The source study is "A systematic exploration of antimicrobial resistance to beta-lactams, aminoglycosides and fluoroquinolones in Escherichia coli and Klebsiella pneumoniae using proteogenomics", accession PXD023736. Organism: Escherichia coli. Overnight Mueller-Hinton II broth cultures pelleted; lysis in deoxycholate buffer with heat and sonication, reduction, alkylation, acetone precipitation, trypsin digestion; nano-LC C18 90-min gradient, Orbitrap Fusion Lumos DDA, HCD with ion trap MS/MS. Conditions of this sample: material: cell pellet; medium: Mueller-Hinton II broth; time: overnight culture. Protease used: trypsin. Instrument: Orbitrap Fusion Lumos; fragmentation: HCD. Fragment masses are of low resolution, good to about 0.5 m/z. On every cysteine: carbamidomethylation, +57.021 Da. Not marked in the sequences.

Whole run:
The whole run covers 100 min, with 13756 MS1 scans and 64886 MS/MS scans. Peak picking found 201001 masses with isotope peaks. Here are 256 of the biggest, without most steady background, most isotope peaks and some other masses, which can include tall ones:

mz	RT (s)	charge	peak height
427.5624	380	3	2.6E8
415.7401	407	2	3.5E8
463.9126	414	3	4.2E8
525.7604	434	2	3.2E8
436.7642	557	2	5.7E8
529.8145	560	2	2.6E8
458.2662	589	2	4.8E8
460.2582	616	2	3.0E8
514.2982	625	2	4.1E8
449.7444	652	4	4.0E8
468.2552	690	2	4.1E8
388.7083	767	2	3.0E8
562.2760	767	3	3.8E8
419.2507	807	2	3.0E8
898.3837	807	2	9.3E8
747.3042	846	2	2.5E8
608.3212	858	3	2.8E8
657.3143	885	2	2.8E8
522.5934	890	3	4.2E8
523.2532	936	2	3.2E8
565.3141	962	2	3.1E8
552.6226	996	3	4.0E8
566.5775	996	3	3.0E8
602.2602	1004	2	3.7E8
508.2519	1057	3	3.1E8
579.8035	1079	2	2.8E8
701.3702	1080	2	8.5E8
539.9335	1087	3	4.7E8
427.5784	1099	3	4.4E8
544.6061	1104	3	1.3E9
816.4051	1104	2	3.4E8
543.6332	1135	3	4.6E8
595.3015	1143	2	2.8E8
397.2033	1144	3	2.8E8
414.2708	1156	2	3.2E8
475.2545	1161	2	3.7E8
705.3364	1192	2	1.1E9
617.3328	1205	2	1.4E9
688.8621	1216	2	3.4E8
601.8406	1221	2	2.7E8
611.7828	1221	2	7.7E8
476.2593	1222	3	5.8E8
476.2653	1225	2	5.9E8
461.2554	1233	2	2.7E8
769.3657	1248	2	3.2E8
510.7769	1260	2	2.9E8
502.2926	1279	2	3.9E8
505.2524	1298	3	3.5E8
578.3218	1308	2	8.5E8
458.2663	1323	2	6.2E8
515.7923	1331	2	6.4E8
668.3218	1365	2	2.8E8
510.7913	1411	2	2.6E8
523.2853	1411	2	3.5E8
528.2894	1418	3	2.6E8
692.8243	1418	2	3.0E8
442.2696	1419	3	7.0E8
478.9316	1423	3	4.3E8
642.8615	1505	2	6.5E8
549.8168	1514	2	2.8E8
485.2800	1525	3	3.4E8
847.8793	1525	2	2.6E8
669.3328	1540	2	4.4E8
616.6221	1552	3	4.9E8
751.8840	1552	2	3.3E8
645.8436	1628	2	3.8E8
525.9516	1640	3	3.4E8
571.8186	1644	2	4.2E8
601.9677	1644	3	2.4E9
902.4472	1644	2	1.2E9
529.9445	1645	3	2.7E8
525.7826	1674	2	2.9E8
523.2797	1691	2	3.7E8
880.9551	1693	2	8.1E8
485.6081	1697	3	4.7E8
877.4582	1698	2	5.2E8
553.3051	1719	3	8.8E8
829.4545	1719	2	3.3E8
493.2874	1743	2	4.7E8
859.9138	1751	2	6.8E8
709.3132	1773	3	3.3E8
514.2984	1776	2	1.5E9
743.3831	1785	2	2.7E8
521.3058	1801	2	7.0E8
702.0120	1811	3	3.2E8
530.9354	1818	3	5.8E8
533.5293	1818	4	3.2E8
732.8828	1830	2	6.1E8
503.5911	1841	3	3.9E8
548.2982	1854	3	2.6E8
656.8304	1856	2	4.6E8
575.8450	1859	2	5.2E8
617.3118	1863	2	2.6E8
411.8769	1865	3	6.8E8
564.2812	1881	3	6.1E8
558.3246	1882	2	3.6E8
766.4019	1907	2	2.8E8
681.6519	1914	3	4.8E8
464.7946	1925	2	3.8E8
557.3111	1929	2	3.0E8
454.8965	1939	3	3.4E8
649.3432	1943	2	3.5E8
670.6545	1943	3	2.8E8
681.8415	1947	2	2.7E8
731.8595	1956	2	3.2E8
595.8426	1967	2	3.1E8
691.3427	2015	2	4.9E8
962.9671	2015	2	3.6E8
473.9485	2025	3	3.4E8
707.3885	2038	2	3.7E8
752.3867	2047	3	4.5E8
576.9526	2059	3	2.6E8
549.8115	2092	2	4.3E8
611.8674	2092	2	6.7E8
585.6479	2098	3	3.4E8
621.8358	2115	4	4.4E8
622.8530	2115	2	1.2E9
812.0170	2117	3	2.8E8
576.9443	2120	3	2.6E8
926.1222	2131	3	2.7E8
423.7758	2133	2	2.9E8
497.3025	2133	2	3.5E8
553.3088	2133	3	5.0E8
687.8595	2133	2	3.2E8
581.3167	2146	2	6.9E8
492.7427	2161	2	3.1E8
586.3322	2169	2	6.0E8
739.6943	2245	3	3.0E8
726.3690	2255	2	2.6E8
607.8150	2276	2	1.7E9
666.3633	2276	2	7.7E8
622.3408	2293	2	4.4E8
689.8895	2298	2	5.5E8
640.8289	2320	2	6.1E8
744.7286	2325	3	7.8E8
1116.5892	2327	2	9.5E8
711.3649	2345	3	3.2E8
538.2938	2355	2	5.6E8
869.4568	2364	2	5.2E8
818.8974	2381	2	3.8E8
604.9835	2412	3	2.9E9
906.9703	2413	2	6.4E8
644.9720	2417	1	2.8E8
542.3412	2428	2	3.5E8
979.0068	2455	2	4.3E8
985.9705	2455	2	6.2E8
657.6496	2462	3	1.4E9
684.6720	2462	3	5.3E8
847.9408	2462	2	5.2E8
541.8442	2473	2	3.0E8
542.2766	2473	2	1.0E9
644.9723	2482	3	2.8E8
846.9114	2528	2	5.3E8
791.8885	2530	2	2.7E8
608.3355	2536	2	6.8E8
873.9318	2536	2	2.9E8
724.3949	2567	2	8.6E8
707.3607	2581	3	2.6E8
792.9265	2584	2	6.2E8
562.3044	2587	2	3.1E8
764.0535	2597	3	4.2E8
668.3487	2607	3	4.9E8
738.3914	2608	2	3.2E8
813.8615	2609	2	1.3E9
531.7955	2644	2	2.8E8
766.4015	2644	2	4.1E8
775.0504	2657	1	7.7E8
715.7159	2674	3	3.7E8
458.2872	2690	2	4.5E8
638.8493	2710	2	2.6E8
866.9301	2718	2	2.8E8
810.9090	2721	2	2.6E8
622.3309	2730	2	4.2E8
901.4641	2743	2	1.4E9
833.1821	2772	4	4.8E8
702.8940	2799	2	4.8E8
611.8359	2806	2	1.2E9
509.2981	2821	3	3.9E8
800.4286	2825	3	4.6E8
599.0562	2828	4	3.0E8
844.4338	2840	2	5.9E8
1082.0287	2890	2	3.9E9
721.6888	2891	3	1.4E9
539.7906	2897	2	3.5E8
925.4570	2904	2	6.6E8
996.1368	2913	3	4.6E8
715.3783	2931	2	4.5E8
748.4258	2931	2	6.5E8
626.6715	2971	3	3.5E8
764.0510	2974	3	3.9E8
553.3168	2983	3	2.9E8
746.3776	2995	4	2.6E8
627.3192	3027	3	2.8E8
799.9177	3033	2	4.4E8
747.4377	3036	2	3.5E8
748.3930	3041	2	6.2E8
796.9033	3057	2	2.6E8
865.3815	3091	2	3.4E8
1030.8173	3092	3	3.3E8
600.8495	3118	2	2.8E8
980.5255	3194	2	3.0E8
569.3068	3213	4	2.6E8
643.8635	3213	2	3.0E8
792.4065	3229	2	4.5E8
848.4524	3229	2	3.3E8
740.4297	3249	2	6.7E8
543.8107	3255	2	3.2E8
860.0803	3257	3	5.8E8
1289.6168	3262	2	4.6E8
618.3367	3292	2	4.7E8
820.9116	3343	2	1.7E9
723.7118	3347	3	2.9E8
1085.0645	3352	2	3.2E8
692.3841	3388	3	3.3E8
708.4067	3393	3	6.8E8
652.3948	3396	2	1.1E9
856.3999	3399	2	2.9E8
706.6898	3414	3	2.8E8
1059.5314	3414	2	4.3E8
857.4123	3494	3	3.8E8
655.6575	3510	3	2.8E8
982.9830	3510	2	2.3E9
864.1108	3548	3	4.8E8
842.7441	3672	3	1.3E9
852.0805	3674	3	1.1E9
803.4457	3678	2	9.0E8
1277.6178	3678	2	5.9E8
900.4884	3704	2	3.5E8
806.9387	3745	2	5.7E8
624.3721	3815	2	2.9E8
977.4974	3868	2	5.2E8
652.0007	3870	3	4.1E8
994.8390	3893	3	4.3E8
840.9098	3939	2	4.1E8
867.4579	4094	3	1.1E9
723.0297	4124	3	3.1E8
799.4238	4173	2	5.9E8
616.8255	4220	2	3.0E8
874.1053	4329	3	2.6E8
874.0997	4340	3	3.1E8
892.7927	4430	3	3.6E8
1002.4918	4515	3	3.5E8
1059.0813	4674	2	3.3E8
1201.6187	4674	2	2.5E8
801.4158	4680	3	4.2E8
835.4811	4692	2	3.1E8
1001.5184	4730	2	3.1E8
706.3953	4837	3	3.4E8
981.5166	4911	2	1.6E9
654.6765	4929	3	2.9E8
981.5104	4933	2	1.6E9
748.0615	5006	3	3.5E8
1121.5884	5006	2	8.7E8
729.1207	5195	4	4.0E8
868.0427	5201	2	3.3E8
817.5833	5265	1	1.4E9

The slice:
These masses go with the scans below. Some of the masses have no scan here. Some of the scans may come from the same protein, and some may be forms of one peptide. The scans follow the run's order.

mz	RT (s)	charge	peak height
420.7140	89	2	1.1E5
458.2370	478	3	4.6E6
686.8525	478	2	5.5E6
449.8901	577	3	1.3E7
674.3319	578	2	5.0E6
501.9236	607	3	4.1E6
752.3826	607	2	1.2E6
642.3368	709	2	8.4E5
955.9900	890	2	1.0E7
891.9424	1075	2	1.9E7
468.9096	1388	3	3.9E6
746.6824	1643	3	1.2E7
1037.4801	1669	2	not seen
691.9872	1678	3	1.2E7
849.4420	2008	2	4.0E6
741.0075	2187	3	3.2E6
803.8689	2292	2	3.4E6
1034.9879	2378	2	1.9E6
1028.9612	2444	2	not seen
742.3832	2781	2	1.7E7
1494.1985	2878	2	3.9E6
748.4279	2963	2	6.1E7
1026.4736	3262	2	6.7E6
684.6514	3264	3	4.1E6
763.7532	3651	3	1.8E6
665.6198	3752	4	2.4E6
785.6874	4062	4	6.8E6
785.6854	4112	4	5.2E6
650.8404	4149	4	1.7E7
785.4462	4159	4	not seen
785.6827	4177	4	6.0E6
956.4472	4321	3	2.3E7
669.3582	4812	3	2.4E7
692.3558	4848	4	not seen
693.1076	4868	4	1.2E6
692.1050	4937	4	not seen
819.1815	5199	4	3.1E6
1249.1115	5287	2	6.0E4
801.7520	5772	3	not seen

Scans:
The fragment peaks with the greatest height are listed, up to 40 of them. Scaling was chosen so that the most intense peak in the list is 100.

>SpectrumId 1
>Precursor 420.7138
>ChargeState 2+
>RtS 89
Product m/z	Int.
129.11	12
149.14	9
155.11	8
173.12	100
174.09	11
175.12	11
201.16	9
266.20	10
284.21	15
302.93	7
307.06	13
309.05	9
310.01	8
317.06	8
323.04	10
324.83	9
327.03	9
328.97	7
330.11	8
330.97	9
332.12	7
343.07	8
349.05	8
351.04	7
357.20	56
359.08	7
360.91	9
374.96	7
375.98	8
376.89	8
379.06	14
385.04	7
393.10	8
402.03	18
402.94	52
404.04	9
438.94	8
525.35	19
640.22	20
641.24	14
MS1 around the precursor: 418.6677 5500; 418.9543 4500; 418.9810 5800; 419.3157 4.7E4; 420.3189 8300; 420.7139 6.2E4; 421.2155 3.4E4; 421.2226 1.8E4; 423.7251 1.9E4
Shortlist:
#1 TVDGPSHK	50%
From: Glyceraldehyde-3-phosphate dehydrogenase A (gapA, P0A9B4), if the peptide is right
Peak identities: {"y1-H2O": 129.11, "a2": 173.12, "b2": 201.16, "y2-H2O": 266.20, "y2": 284.21, "y5": 525.35, "y6": 640.22}

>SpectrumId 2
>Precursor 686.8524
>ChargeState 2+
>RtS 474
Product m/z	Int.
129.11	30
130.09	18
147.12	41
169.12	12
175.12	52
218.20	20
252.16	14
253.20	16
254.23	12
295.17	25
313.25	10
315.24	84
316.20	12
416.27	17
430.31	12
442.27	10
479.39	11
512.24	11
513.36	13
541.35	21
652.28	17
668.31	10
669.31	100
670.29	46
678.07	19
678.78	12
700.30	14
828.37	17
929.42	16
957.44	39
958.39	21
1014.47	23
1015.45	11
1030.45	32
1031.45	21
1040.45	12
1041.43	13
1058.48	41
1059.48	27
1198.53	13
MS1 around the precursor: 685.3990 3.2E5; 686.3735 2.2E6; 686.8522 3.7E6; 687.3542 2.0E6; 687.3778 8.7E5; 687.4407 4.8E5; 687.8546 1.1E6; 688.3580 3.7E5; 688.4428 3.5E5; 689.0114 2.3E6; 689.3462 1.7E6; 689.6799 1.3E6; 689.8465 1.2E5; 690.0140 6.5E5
Shortlist:
#1 RPW(+3.99)QGAQETPAK	90%
From: Galactose-1-phosphate uridylyltransferase (galT, P09148)
Peak identities: {"a1": 129.11, "y1": 147.12, "y2": 218.20, "y3": 315.24, "y4 or a3": 416.27, "b8^2": 479.39, "p-H2O^2": 678.07, "p-NH3^2": 678.78, "b6": 700.30, "b7": 828.37, "y9": 929.42, "b8": 957.44, "b8 M+1": 958.39, "a9": 1030.45, "b9-H2O": 1040.45, "b9-NH3": 1041.43, "b9": 1058.48, "b9 M+1": 1059.48, "y11-H2O": 1198.53}

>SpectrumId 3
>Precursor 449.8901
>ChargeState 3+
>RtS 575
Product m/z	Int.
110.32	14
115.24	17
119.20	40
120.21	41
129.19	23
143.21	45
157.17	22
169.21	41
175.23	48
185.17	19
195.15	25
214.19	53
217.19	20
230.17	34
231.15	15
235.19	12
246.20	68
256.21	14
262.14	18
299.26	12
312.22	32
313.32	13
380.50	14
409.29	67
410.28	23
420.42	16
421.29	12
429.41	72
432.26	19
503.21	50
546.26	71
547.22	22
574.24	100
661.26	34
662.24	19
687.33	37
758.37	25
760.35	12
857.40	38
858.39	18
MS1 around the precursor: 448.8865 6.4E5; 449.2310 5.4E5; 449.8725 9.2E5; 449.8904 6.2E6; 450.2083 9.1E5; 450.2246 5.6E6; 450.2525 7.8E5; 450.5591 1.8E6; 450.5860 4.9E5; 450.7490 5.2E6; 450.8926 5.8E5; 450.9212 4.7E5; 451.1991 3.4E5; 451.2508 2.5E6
Shortlist:
#1 TQFNPVDHPHR	99%
From: Galactose-1-phosphate uridylyltransferase (galT, P09148)
Peak identities: {"immonium F": 120.21, "y1": 175.23, "b2": 230.17, "y2": 312.22, "y3": 409.29, "y3 M+1": 410.28, "y7-H2O^2": 420.42, "y7^2": 429.41, "y4": 546.26, "y4 M+1": 547.22, "y5": 661.26, "y5 M+1": 662.24, "b6": 687.33, "y6": 760.35, "y7": 857.40, "y7 M+1": 858.39}

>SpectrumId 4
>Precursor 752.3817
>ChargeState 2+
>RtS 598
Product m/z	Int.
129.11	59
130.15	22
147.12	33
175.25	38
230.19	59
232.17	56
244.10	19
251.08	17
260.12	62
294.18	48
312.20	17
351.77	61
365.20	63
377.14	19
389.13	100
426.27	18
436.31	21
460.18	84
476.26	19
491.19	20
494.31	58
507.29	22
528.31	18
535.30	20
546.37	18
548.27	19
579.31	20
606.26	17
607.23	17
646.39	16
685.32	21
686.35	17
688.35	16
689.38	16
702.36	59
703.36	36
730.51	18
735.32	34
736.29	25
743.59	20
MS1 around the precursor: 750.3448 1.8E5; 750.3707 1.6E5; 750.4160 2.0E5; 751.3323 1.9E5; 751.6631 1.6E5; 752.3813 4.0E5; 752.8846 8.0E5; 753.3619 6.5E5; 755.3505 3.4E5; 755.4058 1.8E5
Against scan 3, this peptide measures about 156.10 Da heavier. Recurring here: scan 3's b2 and y1. Moved by the same mass, divided by the ion's charge: scan 3's y4 to 702.36 (y5 here), y7^2 to 507.29 (y8^2 here).
Shortlist:
#1 TQFNPVDHPHRR	90%
From: Galactose-1-phosphate uridylyltransferase (galT, P09148)
Peak identities: {"y1": 175.25, "b2": 230.19, "b3": 377.14, "b4": 491.19, "y8^2": 507.29, "y4-NH3": 548.27, "y5-NH3": 685.32, "y5": 702.36, "p-H2O^2": 743.59}

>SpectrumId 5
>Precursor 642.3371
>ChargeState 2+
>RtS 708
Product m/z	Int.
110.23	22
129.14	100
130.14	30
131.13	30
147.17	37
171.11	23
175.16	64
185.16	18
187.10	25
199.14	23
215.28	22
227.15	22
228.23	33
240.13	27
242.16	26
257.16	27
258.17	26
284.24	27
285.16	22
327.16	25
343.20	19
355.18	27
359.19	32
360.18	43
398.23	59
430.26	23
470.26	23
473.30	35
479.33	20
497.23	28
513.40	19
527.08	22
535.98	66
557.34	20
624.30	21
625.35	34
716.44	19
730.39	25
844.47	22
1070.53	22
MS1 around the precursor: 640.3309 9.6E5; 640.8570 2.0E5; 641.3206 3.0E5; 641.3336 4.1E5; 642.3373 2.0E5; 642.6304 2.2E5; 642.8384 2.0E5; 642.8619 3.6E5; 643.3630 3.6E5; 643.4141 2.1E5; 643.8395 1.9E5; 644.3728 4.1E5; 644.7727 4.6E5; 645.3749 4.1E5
Shortlist:
#1 LQKEYFAEQK	60%
From: Galactose-1-phosphate uridylyltransferase (galT, P09148), if the peptide is right
Peak identities: {"y1-H2O": 129.14, "y1": 147.17, "b2": 242.16, "y2-H2O": 257.16}

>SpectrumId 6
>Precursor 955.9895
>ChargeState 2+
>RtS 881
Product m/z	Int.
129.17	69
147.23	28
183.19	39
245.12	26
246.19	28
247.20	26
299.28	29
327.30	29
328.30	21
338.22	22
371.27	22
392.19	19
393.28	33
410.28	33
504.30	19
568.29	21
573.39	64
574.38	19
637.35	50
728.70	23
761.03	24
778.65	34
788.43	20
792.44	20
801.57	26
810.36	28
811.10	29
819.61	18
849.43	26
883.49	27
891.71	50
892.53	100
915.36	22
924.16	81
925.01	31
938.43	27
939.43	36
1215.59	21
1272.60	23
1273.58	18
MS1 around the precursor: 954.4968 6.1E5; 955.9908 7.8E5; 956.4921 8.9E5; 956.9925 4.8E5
Shortlist:
#1 KVVM(+15.99)TGPSKDNTPM(+15.99)FVK	90%
From: Glyceraldehyde-3-phosphate dehydrogenase A (gapA, P0A9B4)
Peak identities: {"y1-H2O": 129.17, "y1": 147.23, "y2": 246.19, "a3": 299.28, "b3": 327.30, "y3": 393.28, "y5": 637.35, "a8": 788.43}

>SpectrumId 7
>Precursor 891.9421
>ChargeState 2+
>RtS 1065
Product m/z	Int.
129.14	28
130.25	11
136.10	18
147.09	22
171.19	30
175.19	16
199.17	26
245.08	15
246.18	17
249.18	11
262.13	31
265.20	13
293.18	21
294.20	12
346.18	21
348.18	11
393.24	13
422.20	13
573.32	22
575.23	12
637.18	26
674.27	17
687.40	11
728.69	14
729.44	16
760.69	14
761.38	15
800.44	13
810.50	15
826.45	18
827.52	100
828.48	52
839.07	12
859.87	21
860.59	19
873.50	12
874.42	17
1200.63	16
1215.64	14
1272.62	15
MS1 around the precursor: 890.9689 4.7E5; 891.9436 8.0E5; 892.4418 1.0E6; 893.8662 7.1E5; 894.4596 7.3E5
Against scan 6, the neutral mass is about 128.09 Da lighter. The peaks in common include scan 6's y1, y2 and y3. Moved by the same mass: scan 6's b3 to 199.17 (b2 here).
Shortlist:
#1 VVM(+15.99)TGPSKDNTPM(+15.99)FVK	90%
From: Glyceraldehyde-3-phosphate dehydrogenase A (gapA, P0A9B4)
Peak identities: {"y1-H2O": 129.14, "y1": 147.09, "a2": 171.19, "b2": 199.17, "y2": 246.18, "b3": 346.18, "y3": 393.24, "a6": 573.32, "a12": 1215.64}

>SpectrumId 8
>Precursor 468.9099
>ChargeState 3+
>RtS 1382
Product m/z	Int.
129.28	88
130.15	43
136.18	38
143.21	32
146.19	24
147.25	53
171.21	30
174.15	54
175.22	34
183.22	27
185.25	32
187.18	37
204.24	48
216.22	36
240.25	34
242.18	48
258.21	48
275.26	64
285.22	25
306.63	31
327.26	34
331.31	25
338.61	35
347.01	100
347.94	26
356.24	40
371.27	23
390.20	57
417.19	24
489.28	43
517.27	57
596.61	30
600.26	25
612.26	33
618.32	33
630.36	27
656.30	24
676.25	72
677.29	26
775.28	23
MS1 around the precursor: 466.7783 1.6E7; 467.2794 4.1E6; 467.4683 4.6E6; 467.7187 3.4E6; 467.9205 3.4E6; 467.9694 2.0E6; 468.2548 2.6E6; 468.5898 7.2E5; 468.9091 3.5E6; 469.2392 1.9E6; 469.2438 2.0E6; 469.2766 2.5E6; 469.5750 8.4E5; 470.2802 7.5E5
Shortlist:
#1 M(+15.99)QREDVLGEALK	99%
From: HTH-type transcriptional regulator YjdC (yjdC, P0ACU7)
Peak identities: {"y1": 147.25, "y2-H2O": 242.18, "y3": 331.31, "b5^2": 338.61, "y5": 517.27, "y6": 630.36, "b5": 676.25, "b5 M+1": 677.29, "b6": 775.28}

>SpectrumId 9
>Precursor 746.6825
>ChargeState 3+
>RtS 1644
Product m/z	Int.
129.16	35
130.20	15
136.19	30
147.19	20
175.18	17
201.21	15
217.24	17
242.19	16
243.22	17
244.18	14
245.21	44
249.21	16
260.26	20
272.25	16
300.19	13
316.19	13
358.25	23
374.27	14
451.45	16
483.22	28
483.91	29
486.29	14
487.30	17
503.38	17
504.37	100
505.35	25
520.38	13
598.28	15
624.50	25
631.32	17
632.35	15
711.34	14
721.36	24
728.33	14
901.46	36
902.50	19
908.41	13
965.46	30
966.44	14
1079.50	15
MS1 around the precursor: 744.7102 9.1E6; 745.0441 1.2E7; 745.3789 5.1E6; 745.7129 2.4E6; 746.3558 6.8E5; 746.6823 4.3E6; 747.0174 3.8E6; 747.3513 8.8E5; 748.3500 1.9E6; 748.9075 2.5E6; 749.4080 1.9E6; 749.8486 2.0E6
Shortlist:
#1 QGEGKDLNNESTPM(+15.99)AFENIK	90%
From: Uncharacterized lipoprotein YdcL (ydcL, P64452)
Peak identities: {"y1-H2O": 129.16, "y1": 147.19, "y2-H2O": 242.19, "y2-NH3": 243.22, "y2": 260.26, "y3": 374.27, "b5-NH3 or y8^2": 483.22, "y4-NH3": 486.29, "y4": 503.38, "b6-NH3": 598.28, "b7-NH3": 711.34, "y6": 721.36, "b7": 728.33, "y8": 965.46, "y8 M+1": 966.44}

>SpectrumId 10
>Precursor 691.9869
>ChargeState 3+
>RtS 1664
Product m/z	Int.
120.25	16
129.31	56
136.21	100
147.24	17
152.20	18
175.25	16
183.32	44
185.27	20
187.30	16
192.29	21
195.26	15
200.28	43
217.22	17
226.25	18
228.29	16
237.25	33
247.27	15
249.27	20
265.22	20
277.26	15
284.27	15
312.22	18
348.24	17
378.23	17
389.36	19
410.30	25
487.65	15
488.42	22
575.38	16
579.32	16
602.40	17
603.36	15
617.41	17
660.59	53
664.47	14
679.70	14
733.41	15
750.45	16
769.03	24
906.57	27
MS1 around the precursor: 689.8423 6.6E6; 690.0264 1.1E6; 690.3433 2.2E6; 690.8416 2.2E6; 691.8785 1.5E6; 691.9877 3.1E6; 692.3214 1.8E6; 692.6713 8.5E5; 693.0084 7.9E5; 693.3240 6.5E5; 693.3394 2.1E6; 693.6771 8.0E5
Shortlist:
#1 QVIDDM(+15.99)ATDATM(+15.99)FDVNKK	90%
From: Uncharacterized lipoprotein YdcL (ydcL, P64452)
Peak identities: {"immonium F": 120.25, "y1-H2O": 129.31, "y1": 147.24, "y3^2": 195.26, "a2": 200.28, "b2": 228.29, "y3": 389.36, "y4": 488.42, "y6-NH3": 733.41, "y6": 750.45}

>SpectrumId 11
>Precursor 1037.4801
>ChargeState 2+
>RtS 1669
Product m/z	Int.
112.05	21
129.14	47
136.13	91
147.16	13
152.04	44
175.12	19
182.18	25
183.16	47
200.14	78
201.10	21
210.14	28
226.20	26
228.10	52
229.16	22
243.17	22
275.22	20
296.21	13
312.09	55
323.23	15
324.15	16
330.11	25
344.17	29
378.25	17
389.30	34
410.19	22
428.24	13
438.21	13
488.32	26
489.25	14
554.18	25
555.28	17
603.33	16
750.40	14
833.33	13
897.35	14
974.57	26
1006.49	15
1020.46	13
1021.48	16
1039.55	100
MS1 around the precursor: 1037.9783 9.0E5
Same neutral mass as scan 10, in a different charge state and at about the same time. The peaks in common include scan 10's b2, y1, y3, y4 and y6.
Shortlist:
#1 QVIDDM(+15.99)ATDATM(+15.99)FDVNKK	90%
From: Uncharacterized lipoprotein YdcL (ydcL, P64452)
Peak identities: {"y1-H2O": 129.14, "y1": 147.16, "a2": 200.14, "b2-H2O": 210.14, "b2": 228.10, "y2": 275.22, "b3-H2O": 323.23, "b3-NH3": 324.15, "y3": 389.30, "a4": 428.24, "b4-H2O": 438.21, "y4": 488.32, "b5-NH3": 554.18, "y5": 603.33, "y6": 750.40, "y7": 897.35}

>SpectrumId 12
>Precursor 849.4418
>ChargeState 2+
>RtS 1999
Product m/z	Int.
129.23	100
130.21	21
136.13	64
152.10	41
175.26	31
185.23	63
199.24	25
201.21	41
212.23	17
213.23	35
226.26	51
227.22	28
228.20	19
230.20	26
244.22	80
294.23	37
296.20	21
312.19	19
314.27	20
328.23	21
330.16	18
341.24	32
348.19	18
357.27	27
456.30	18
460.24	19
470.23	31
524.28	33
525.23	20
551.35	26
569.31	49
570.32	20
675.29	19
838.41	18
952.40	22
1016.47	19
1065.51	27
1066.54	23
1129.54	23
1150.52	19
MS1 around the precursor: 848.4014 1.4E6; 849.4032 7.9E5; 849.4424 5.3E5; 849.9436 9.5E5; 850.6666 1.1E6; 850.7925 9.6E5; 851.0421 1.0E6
Shortlist:
#1 VLDKILNYTNTEM(+15.99)K	99%
From: Uncharacterized lipoprotein YdcL (ydcL, P64452)
Peak identities: {"y1-H2O": 129.23, "immonium Y": 136.13, "a2": 185.23, "b2": 213.23, "y2": 294.23, "b3": 328.23, "b4": 456.30, "y4": 524.28, "b5-H2O": 551.35, "b5": 569.31, "b5 M+1": 570.32, "y8": 1016.47, "y9": 1129.54}

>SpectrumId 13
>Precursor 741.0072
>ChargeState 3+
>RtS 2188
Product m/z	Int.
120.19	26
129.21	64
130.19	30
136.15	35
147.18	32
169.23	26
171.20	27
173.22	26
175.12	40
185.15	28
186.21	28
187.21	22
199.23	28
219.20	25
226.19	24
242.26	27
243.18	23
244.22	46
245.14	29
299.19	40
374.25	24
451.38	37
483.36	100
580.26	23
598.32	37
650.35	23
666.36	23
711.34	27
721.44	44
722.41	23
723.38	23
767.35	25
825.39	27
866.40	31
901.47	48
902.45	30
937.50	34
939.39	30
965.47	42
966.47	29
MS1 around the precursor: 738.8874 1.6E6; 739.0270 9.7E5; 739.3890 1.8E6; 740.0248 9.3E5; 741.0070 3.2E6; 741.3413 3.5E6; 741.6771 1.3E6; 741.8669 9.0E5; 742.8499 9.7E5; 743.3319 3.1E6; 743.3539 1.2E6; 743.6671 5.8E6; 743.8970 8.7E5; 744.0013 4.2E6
Relative to scan 9, this peptide measures about 17.03 Da lighter. Recurring here: scan 9's y1, y3, y6 and y8. Shifted by that mass: that scan's b7 to 711.34.
Shortlist:
#1 (-17.03)-QGEGKDLNNESTPM(+15.99)AFENIK	99%
From: Uncharacterized lipoprotein YdcL (ydcL, P64452)
Peak identities: {"immonium F": 120.19, "y1-H2O": 129.21, "y1": 147.18, "y2-H2O or b5^2": 242.26, "y3": 374.25, "b5 or y8^2": 483.36, "b6-H2O": 580.26, "b6": 598.32, "y5": 650.35, "b7": 711.34, "y6": 721.44, "y6 M+1": 722.41, "b8": 825.39, "b9": 939.39, "y8": 965.47, "y8 M+1": 966.47}

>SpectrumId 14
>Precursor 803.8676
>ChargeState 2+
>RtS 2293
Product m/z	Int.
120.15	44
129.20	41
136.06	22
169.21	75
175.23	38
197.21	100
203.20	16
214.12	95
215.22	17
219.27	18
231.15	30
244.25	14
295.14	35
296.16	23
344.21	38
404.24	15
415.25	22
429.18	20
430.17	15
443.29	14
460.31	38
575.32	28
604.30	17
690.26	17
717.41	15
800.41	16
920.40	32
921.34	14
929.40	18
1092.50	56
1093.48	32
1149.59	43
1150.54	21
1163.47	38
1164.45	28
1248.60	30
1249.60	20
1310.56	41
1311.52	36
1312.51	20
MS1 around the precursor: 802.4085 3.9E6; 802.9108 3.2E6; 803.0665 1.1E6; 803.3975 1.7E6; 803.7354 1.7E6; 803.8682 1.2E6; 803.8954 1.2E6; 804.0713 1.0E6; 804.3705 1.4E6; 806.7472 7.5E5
Shortlist:
#1 FM(+15.99)VGYEM(+15.99)LAETQR	90%
From: Galactose-1-phosphate uridylyltransferase (galT, P09148)
Peak identities: {"immonium Y": 136.06, "y1": 175.23, "b2": 295.14, "y3": 404.24, "y5": 604.30, "y6": 717.41}

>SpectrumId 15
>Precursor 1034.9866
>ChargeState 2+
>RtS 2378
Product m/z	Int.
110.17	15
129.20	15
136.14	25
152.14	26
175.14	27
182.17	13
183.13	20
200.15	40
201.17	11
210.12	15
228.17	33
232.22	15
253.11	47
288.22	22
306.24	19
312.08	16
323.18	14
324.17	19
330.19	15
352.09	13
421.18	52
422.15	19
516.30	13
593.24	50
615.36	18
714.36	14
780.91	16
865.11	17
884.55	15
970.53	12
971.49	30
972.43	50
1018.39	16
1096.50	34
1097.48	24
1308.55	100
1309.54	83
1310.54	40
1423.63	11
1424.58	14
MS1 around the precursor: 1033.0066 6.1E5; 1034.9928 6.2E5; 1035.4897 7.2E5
Shortlist:
#1 QVLPAHDPDCFLCAGNVR	99%
From: Galactose-1-phosphate uridylyltransferase (galT, P09148)
Peak identities: {"immonium H": 110.17, "y1": 175.14, "a2": 200.15, "b2-H2O": 210.12, "b2": 228.17, "b3-H2O": 323.18, "b3-NH3": 324.17, "b4-NH3": 421.18, "b4-NH3 M+1": 422.15, "y5": 516.30, "y13^2": 780.91, "y15^2": 865.11, "y9": 1096.50, "y9 M+1": 1097.48, "y11": 1308.55, "y11 M+1": 1309.54, "y12": 1423.63}

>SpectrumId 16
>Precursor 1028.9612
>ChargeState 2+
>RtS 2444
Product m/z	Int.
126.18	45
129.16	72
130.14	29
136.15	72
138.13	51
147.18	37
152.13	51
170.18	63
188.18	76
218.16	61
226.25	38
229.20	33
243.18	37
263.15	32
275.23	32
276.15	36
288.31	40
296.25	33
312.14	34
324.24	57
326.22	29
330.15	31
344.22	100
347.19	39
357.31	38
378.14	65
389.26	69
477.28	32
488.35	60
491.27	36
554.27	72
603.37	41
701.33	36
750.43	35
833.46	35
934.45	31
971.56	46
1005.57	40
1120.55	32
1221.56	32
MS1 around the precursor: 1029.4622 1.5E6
Relative to scan 10, this peptide measures about 17.03 Da lighter. The peaks in common include scan 10's y1, y3, y4 and y6.
Shortlist:
#1 (-17.03)-QVIDDM(+15.99)ATDATM(+15.99)FDVNKK	99%
From: Uncharacterized lipoprotein YdcL (ydcL, P64452)
Peak identities: {"y1-H2O": 129.16, "y1": 147.18, "y2": 275.23, "a3": 296.25, "b3": 324.24, "y3": 389.26, "y4": 488.35, "b5": 554.27, "y5": 603.37, "b6": 701.33, "y6": 750.43}

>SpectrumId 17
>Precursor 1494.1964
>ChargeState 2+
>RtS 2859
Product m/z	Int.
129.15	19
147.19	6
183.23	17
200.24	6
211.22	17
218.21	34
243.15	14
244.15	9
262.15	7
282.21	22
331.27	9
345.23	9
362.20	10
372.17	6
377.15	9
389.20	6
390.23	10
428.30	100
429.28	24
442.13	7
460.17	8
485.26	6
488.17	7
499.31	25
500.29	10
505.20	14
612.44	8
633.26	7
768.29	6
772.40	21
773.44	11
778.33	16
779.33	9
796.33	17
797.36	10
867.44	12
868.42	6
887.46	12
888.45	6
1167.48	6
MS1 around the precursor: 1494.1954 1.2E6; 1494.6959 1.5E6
Shortlist:
#1 GANFDKYAGQDIVSNASCTTN(+0.98)CLAPLAK	85%
#2 GANFDKYAGQDIVSN(+0.98)ASCTTNCLAPLAK	5%
From: Glyceraldehyde-3-phosphate dehydrogenase A (gapA, P0A9B4)
Peak identities (best match): {"b2 or y1-H2O": 129.15, "y1": 147.19, "y2-H2O": 200.24, "y2": 218.21, "b3": 243.15, "y3": 331.27, "a4": 362.20, "b4-H2O": 372.17, "b4": 390.23, "y4": 428.30, "y4 M+1": 429.28, "b5-NH3": 488.17, "y5": 499.31, "y5 M+1": 500.29, "b5": 505.20, "y6": 612.44, "b6": 633.26, "a7": 768.29, "y7": 772.40, "y7 M+1": 773.44, "b7-H2O": 778.33, "b7": 796.33, "b7 M+1": 797.36, "b8": 867.44, "b8 M+1": 868.42, "y8": 887.46, "y8 M+1": 888.45, "b11": 1167.48}

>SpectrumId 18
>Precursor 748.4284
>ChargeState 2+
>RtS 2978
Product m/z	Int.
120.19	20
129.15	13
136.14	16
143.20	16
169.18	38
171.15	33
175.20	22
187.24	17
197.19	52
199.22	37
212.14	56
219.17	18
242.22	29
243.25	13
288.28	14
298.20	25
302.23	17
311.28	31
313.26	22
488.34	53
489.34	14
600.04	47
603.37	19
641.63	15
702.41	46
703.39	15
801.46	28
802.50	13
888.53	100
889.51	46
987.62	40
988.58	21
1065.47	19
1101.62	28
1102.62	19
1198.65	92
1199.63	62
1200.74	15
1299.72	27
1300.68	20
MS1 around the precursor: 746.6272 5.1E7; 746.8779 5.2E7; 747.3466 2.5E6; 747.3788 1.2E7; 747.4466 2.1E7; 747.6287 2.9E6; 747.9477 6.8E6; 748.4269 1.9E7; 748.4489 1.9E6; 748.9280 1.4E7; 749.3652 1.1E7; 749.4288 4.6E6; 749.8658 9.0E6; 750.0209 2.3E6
Shortlist:
#1 VPTPNVSVVDLTVR	99%
From: Glyceraldehyde-3-phosphate dehydrogenase A (gapA, P0A9B4)
Peak identities: {"a2": 169.18, "y1": 175.20, "b2": 197.19, "b3": 298.20, "y4": 488.34, "y4 M+1": 489.34, "y11^2": 600.04, "y5": 603.37, "y12-H2O^2": 641.63, "y6": 702.41, "y6 M+1": 703.39, "y7": 801.46, "y7 M+1": 802.50, "y8": 888.53, "y8 M+1": 889.51, "y9": 987.62, "y9 M+1": 988.58, "y10": 1101.62, "y10 M+1": 1102.62, "y11": 1198.65, "y11 M+1": 1199.63, "y12": 1299.72, "y12 M+1": 1300.68}

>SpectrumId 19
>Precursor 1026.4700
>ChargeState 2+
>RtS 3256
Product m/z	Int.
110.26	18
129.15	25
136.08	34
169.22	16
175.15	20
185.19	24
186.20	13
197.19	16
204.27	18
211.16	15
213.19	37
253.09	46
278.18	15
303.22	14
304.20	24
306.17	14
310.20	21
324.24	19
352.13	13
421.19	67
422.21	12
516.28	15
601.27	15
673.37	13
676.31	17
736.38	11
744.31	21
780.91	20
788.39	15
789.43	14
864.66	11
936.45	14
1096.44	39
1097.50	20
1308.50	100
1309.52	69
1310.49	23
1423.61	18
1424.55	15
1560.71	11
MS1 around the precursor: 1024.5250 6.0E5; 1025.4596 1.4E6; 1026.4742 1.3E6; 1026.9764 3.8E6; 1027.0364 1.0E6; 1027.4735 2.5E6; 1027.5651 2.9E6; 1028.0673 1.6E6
Against scan 15, the neutral mass is about 17.03 Da lighter. Recurring here: that scan's y1, y5, y9, y11, y12 and y13^2. Shifted by that mass: that scan's b2 to 211.16.
Shortlist:
#1 (-17.03)-QVLPAHDPDCFLCAGNVR	99%
From: Galactose-1-phosphate uridylyltransferase (galT, P09148)
Peak identities: {"immonium H": 110.26, "y1": 175.15, "b2": 211.16, "b3-H2O": 306.17, "b3": 324.24, "b4": 421.19, "b4 M+1": 422.21, "y5": 516.28, "a6": 601.27, "y6": 676.31, "b7": 744.31, "y13^2": 780.91, "y8": 936.45, "y9": 1096.44, "y9 M+1": 1097.50, "y11": 1308.50, "y11 M+1": 1309.52, "y12": 1423.61, "y12 M+1": 1424.55, "y13": 1560.71}

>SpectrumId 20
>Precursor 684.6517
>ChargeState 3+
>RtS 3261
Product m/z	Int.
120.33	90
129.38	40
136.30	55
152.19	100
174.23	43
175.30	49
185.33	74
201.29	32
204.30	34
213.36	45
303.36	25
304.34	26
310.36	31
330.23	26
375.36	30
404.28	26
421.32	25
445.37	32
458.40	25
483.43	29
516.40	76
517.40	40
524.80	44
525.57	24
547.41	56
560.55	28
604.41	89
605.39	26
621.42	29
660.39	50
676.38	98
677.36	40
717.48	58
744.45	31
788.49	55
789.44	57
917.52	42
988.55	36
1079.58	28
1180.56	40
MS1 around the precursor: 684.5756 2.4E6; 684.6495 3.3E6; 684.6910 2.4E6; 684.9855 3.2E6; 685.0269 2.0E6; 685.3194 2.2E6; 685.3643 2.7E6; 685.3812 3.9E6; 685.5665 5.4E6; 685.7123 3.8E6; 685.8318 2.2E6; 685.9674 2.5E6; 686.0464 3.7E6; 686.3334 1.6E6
The same neutral mass as scan 19, in a different charge state and at about the same time. The peaks in common include scan 19's b4, b7, y1, y5 and y6.
Shortlist:
#1 (-17.03)-QVLPAHDPDCFLCAGNVR	90%
From: Galactose-1-phosphate uridylyltransferase (galT, P09148)
Peak identities: {"immonium F": 120.33, "y1": 175.30, "b4-NH3": 404.28, "b4": 421.32, "y4": 445.37, "y5": 516.40, "y6": 676.38, "y6 M+1": 677.36, "b7": 744.45, "y7": 789.44, "y9-NH3": 1079.58}

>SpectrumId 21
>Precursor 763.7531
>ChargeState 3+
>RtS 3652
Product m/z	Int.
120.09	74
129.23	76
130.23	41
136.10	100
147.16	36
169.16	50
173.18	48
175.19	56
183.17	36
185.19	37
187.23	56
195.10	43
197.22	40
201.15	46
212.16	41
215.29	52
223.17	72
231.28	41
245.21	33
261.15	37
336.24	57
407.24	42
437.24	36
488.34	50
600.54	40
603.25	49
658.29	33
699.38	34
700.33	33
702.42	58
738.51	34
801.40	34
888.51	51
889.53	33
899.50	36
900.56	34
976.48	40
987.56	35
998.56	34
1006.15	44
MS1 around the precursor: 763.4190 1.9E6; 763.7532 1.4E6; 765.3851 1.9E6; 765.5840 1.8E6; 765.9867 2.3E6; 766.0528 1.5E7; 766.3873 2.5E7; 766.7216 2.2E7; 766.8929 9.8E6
Compared with scan 18, the neutral mass is about 793.40 Da heavier. Recurring here: scan 18's y1, y4, y5, y6, y7, y8 and y9.
Shortlist:
#1 LTGM(+15.99)AFRVPTPN(+0.98)VSVVDLTVR	80%
#2 LTGM(+15.99)AFRVPTPNVSVVDLTVR picked at isotope +1	10%
From: Glyceraldehyde-3-phosphate dehydrogenase A (gapA, P0A9B4)
Peak identities (best match): {"immonium F": 120.09, "y1": 175.19, "a2": 187.23, "b2": 215.29, "y4": 488.34, "y11^2": 600.54, "y5": 603.25, "y13^2": 699.38, "y6": 702.42, "y7": 801.40, "y8": 888.51, "y8 M+1": 889.53, "y9": 987.56}

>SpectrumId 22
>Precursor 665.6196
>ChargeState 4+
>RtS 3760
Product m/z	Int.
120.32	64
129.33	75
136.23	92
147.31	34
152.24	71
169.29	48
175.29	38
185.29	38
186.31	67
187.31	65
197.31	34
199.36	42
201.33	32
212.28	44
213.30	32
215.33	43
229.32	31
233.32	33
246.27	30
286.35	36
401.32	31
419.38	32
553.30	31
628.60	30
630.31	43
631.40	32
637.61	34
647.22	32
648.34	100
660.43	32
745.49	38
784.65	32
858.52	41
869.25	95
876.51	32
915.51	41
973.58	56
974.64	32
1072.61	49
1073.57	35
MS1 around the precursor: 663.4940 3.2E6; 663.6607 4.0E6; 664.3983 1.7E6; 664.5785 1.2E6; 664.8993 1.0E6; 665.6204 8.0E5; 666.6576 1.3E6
Shortlist:
#1 LTGM(+15.99)AFRVPTPNVSVVDLTVRLEK picked at isotope +1	45%
#2 LTGM(+15.99)AFR(+0.98)VPTPNVSVVDLTVRLEK	20%
#3 LTGM(+15.99)AFRVPTPN(+0.98)VSVVDLTVRLEK	10%
From: Glyceraldehyde-3-phosphate dehydrogenase A (gapA, P0A9B4), if the peptide is right
Peak identities (best match): {"immonium F": 120.32, "y1": 147.31, "b2": 215.33, "b4": 419.38, "y6": 745.49, "y7": 858.52, "y8": 973.58, "y8 M+1": 974.64, "y9": 1072.61, "y9 M+1": 1073.57}

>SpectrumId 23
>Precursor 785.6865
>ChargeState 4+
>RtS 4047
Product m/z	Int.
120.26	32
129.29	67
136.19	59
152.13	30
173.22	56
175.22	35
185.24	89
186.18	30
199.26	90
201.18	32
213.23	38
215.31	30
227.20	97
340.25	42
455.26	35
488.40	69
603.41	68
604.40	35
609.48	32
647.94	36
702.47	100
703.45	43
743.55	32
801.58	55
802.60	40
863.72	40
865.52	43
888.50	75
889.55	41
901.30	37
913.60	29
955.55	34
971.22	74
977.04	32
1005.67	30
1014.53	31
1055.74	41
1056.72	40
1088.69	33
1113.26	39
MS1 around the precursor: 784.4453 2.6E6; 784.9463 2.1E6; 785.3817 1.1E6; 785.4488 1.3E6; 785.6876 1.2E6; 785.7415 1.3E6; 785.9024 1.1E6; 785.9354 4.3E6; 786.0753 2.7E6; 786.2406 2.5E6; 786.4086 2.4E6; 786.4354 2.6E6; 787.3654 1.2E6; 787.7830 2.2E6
Shortlist:
#1 VLPELNGKLTGM(+15.99)AFRVPTPN(+0.98)VSVVDLTVR	30%
#2 VLPELN(+0.98)GKLTGM(+15.99)AFRVPTPNVSVVDLTVR	30%
#3 VLPELNGKLTGM(+15.99)AFR(+0.98)VPTPNVSVVDLTVR	15%
#4 VLPELNGKLTGM(+15.99)AFRVPTPNVSVVDLTVR picked at isotope +1	5%
From: Glyceraldehyde-3-phosphate dehydrogenase A (gapA, P0A9B4), if the peptide is right
Peak identities (best match): {"immonium F": 120.26, "y1": 175.22, "a2": 185.24, "b2": 213.23, "y4": 488.40, "y5": 603.41, "y5 M+1": 604.40, "b18^3": 647.94, "y6": 702.47, "y6 M+1": 703.45, "y7": 801.58, "y8": 888.50, "y8 M+1": 889.55, "b18^2": 971.22, "y28^3": 1014.53, "y20^2": 1088.69}

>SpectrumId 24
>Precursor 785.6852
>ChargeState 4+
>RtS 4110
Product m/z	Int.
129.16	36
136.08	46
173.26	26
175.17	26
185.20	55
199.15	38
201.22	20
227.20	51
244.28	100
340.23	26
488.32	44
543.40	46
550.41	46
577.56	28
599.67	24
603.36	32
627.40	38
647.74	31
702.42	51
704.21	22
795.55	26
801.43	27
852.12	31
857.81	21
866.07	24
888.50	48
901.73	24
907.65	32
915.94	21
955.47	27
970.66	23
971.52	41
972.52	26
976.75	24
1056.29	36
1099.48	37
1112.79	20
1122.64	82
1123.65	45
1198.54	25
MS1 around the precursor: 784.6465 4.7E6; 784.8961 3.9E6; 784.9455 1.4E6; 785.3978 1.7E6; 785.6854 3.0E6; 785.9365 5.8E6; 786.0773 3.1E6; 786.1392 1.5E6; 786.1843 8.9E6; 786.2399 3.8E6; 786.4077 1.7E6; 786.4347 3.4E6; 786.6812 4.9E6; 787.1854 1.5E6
Compared with scan 18, the neutral mass is about 1643.87 Da heavier. Shared peaks include that scan's y1, y4, y5, y6, y7, y8 and y11.
Shortlist:
#1 VLPELN(+0.98)GKLTGM(+15.99)AFRVPTPNVSVVDLTVR	65%
From: Glyceraldehyde-3-phosphate dehydrogenase A (gapA, P0A9B4), if the peptide is right
Peak identities: {"y1": 175.17, "a2": 185.20, "y4": 488.32, "y5": 603.36, "y6": 702.42, "y7": 801.43, "y24-H2O^3 or y24-NH3^3": 857.81, "y8": 888.50, "y27-H2O^3 or y9-NH3": 970.66, "b18^2": 971.52, "y27^3": 976.75, "y11": 1198.54}

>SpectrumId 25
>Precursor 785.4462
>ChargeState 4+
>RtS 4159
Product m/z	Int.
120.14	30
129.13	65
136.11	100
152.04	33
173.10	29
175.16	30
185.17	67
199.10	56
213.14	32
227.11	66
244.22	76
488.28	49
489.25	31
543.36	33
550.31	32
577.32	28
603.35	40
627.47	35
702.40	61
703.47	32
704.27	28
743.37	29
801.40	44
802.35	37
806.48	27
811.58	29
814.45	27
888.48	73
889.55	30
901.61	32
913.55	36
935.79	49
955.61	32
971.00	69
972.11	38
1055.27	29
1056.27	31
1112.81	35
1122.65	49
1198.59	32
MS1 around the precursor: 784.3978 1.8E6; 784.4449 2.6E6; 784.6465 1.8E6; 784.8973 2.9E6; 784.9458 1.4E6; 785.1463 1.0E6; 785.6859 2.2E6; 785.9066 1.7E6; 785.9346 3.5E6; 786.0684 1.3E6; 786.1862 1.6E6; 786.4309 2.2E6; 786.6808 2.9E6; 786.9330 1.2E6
Relative to scan 18, this peptide measures about 1642.91 Da heavier. Shared peaks include scan 18's y1, y4, y5, y6, y7, y8 and y11.
Shortlist:
#1 VLPELNGKLTGM(+15.99)AFRVPTPNVSVVDLTVR	90%
From: Glyceraldehyde-3-phosphate dehydrogenase A (gapA, P0A9B4)
Peak identities: {"immonium F": 120.14, "y1": 175.16, "a2": 185.17, "b2": 213.14, "y4": 488.28, "y5": 603.35, "y6": 702.40, "y6 M+1": 703.47, "y7": 801.40, "y22^3": 806.48, "y8": 888.48, "y8 M+1": 889.55, "y17^2": 935.79, "b18^2": 971.00, "b11": 1122.65, "y11": 1198.59}

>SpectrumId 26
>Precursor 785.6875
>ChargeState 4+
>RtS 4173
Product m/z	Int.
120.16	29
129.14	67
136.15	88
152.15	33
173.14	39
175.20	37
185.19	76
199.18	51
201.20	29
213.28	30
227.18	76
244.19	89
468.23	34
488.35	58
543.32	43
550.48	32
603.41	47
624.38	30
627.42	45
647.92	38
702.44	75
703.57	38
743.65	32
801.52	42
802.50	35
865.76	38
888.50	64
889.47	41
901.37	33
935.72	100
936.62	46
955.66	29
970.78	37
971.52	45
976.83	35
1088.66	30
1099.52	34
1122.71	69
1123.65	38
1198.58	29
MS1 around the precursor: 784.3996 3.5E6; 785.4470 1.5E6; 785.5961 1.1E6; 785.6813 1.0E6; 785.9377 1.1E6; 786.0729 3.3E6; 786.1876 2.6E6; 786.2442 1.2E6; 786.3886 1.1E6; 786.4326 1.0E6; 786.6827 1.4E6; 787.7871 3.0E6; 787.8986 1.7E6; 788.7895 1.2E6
Shortlist:
#1 VLPELN(+0.98)GKLTGM(+15.99)AFRVPTPNVSVVDLTVR	30%
#2 VLPELNGKLTGM(+15.99)AFRVPTPNVSVVDLTVR picked at isotope +1	5%
From: Glyceraldehyde-3-phosphate dehydrogenase A (gapA, P0A9B4), if the peptide is right
Peak identities (best match): {"immonium F": 120.16, "y1": 175.20, "a2": 185.19, "b2": 213.28, "y4": 488.35, "y5": 603.41, "y17^3": 624.38, "y6": 702.44, "y6 M+1": 703.57, "y7": 801.52, "y8": 888.50, "y8 M+1": 889.47, "y25^3": 901.37, "y17^2": 935.72, "b18^2": 971.52, "y27^3": 976.83, "y11": 1198.58}

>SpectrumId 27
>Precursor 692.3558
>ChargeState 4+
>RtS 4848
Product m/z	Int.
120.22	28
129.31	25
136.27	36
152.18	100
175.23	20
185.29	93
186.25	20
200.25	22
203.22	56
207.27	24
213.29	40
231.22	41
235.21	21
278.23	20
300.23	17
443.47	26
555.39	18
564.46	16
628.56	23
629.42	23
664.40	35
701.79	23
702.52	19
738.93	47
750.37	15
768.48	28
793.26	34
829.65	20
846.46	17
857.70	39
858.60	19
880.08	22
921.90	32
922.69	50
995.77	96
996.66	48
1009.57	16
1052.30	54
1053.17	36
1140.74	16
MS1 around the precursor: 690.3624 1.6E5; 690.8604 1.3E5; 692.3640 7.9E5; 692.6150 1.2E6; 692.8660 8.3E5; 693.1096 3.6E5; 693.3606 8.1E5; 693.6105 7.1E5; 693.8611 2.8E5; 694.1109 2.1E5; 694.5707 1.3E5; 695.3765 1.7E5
Shortlist:
#1 LVSWYDN(+0.98)ETGYSNKVLDLIAHISK	45%
#2 LVSWYDNETGYSNKVLDLIAHISK picked at isotope +1	25%
#3 LVSWYDNETGYSN(+0.98)KVLDLIAHISK	10%
From: Glyceraldehyde-3-phosphate dehydrogenase A (gapA, P0A9B4), if the peptide is right
Peak identities (best match): {"immonium Y": 136.27, "a2": 185.29, "b2": 213.29, "y5^2": 278.23, "b3": 300.23, "y5": 555.39, "y15^2": 829.65, "y16^2": 880.08, "y9": 1009.57}

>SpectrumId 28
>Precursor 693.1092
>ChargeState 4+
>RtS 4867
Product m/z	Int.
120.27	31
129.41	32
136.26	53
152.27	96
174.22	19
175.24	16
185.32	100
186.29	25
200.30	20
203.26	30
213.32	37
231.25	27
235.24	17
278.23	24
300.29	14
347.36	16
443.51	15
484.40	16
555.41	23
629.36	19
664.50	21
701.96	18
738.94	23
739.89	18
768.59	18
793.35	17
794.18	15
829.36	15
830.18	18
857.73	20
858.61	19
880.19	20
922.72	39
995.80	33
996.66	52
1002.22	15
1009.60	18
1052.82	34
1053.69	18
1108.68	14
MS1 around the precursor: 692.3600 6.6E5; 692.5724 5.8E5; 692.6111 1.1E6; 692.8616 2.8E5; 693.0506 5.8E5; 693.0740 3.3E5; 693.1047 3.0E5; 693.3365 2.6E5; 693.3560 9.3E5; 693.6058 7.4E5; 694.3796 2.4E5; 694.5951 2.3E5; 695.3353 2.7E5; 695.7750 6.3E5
Shortlist:
#1 LVSW(+3.99)YDNETGYSNKVLDLIAHISK	35%
From: Glyceraldehyde-3-phosphate dehydrogenase A (gapA, P0A9B4), if the peptide is right
Peak identities: {"immonium Y": 136.26, "y3^2": 174.22, "a2": 185.32, "b2": 213.32, "y5^2": 278.23, "b3": 300.29, "y3": 347.36, "y4": 484.40, "y5": 555.41, "b6": 768.59, "y15^2": 829.36, "y16^2": 880.19, "y9": 1009.60, "y10": 1108.68}

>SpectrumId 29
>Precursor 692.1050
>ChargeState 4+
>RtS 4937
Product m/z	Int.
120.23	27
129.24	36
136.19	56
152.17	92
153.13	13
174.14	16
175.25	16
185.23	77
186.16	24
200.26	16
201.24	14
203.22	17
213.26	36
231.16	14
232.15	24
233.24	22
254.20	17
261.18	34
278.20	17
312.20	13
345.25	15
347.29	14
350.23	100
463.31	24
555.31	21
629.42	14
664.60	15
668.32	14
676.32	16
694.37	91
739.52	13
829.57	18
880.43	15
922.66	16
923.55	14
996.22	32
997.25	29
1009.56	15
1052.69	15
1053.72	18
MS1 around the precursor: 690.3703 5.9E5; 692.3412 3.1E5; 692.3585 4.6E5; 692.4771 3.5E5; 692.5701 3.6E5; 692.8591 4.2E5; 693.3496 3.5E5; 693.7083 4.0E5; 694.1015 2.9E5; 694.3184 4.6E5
Shortlist:
#1 LVSWYDNETGYSNKVLDLIAHISK	90%
From: Glyceraldehyde-3-phosphate dehydrogenase A (gapA, P0A9B4)
Peak identities: {"y1-H2O": 129.24, "immonium Y": 136.19, "y3^2": 174.14, "a2": 185.23, "b2": 213.26, "y5^2": 278.20, "y3": 347.29, "y5": 555.31, "y6": 668.32, "y12^2": 676.32, "b14^2 or y15^2": 829.57, "y16^2": 880.43, "y9": 1009.56}

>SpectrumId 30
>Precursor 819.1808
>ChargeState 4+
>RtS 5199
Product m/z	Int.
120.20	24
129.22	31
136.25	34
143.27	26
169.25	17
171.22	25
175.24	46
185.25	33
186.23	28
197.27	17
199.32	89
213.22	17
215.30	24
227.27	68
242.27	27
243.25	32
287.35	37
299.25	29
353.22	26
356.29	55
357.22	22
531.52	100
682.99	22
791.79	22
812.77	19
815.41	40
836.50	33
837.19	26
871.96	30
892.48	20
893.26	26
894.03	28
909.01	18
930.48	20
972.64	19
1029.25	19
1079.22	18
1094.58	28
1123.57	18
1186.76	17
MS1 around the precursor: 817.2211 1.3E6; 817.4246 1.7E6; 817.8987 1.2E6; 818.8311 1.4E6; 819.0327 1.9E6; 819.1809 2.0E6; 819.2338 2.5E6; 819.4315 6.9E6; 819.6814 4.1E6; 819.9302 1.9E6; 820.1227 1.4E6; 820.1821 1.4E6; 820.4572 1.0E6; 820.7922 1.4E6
Shortlist:
#1 LLELQGIANTTLEM(+15.99)VAERVDYPLDELRR	80%
From: HTH-type transcriptional regulator YjdC (yjdC, P0ACU7), if the peptide is right
Peak identities: {"immonium Y": 136.25, "y1": 175.24, "a2": 199.32, "b2": 227.27, "y4^2": 287.35, "b5^2": 299.25, "b3": 356.29, "y8^2": 531.52, "y21^3": 836.50, "y23^3": 893.26}

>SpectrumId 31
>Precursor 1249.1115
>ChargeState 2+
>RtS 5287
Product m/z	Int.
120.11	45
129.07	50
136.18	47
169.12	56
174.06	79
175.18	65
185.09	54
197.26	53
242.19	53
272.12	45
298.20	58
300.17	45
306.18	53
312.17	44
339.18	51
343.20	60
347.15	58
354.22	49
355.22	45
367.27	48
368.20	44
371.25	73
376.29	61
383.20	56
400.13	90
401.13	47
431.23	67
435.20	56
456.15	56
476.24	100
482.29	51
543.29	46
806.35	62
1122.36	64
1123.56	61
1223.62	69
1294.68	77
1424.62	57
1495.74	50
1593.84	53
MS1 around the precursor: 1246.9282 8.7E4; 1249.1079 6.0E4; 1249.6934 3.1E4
Shortlist:
#1 W(+3.99)DEVGVDVVAEATGLFLTDETAR	40%
From: Glyceraldehyde-3-phosphate dehydrogenase A (gapA, P0A9B4), if the peptide is right
Peak identities: {"immonium F": 120.11, "y1": 175.18, "b2": 306.18, "y3": 347.15, "b3": 435.20, "y4": 476.24, "y11": 1223.62, "y12": 1294.68, "y15": 1593.84}

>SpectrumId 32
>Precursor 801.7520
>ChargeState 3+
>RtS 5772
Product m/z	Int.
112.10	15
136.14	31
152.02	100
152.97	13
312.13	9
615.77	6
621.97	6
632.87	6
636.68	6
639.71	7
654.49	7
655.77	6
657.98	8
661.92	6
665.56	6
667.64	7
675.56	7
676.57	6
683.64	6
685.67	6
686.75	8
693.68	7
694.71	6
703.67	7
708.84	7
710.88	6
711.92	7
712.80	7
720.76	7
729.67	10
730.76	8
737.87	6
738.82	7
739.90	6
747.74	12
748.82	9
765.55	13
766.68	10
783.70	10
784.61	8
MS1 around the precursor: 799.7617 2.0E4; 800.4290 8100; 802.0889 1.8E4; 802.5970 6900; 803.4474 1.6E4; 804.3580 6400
Shortlist: none found

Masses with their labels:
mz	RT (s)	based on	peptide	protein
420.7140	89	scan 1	TVDGPSHK (uncertain)	gapA, if the peptide is right
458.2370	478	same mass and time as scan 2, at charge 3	RPW(+3.99)QGAQETPAK	galT
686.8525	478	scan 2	RPW(+3.99)QGAQETPAK	galT
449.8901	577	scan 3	TQFNPVDHPHR	galT
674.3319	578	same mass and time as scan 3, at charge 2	TQFNPVDHPHR	galT
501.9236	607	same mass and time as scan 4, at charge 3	TQFNPVDHPHRR	galT
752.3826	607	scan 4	TQFNPVDHPHRR	galT
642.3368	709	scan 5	LQKEYFAEQK (uncertain)	galT, if the peptide is right
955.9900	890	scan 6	KVVM(+15.99)TGPSKDNTPM(+15.99)FVK	gapA
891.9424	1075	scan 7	VVM(+15.99)TGPSKDNTPM(+15.99)FVK	gapA
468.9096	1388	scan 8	M(+15.99)QREDVLGEALK	yjdC
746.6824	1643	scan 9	QGEGKDLNNESTPM(+15.99)AFENIK	ydcL
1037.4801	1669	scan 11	QVIDDM(+15.99)ATDATM(+15.99)FDVNKK	ydcL
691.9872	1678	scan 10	QVIDDM(+15.99)ATDATM(+15.99)FDVNKK	ydcL
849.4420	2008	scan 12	VLDKILNYTNTEM(+15.99)K	ydcL
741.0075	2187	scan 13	(-17.03)-QGEGKDLNNESTPM(+15.99)AFENIK	ydcL
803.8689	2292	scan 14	FM(+15.99)VGYEM(+15.99)LAETQR	galT
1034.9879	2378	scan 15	QVLPAHDPDCFLCAGNVR	galT
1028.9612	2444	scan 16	(-17.03)-QVIDDM(+15.99)ATDATM(+15.99)FDVNKK	ydcL
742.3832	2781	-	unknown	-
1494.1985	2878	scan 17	GANFDKYAGQDIVSNASCTTN(+0.98)CLAPLAK (site uncertain)	gapA
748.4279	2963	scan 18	VPTPNVSVVDLTVR	gapA
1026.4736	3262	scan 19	(-17.03)-QVLPAHDPDCFLCAGNVR	galT
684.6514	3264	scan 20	(-17.03)-QVLPAHDPDCFLCAGNVR	galT
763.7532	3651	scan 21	LTGM(+15.99)AFRVPTPN(+0.98)VSVVDLTVR (uncertain)	gapA
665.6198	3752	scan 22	LTGM(+15.99)AFRVPTPNVSVVDLTVRLEK picked at isotope +1 (only a guess)	gapA, if the peptide is right
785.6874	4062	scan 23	VLPELNGKLTGM(+15.99)AFRVPTPN(+0.98)VSVVDLTVR (only a guess)	gapA, if the peptide is right
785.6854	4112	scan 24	VLPELN(+0.98)GKLTGM(+15.99)AFRVPTPNVSVVDLTVR (uncertain)	gapA, if the peptide is right
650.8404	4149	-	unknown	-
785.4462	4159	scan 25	VLPELNGKLTGM(+15.99)AFRVPTPNVSVVDLTVR	gapA
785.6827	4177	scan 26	VLPELN(+0.98)GKLTGM(+15.99)AFRVPTPNVSVVDLTVR (only a guess)	gapA, if the peptide is right
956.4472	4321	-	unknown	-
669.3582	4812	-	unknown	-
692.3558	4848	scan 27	LVSWYDN(+0.98)ETGYSNKVLDLIAHISK (only a guess)	gapA, if the peptide is right
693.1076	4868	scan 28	LVSW(+3.99)YDNETGYSNKVLDLIAHISK (only a guess)	gapA, if the peptide is right
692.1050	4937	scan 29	LVSWYDNETGYSNKVLDLIAHISK	gapA
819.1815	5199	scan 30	LLELQGIANTTLEM(+15.99)VAERVDYPLDELRR (uncertain)	yjdC, if the peptide is right
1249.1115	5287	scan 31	W(+3.99)DEVGVDVVAEATGLFLTDETAR (only a guess)	gapA, if the peptide is right
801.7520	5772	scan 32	unknown	-

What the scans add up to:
- Scans 2, 3, 4, 14, 15, 19 and 20: 5 peptides of Galactose-1-phosphate uridylyltransferase (galT, P09148). These scans cover residues 2-13, 31-60 and 312-324 of its 348 residues. Scan 5 may belong here too.
- Scans 6, 7, 17, 18, 21, 25 and 29: 7 peptides of Glyceraldehyde-3-phosphate dehydrogenase A (gapA, P0A9B4). These scans cover residues 116-160, 218-246 and 308-331 of its 331 residues. Scans 1, 22, 23, 24, 26, 27, 28 and 31 may belong here too.
- Scans 9, 10, 11, 12, 13 and 16: 3 peptides of Uncharacterized lipoprotein YdcL (ydcL, P64452). These scans cover residues 89-102 and 185-222 of its 222 residues.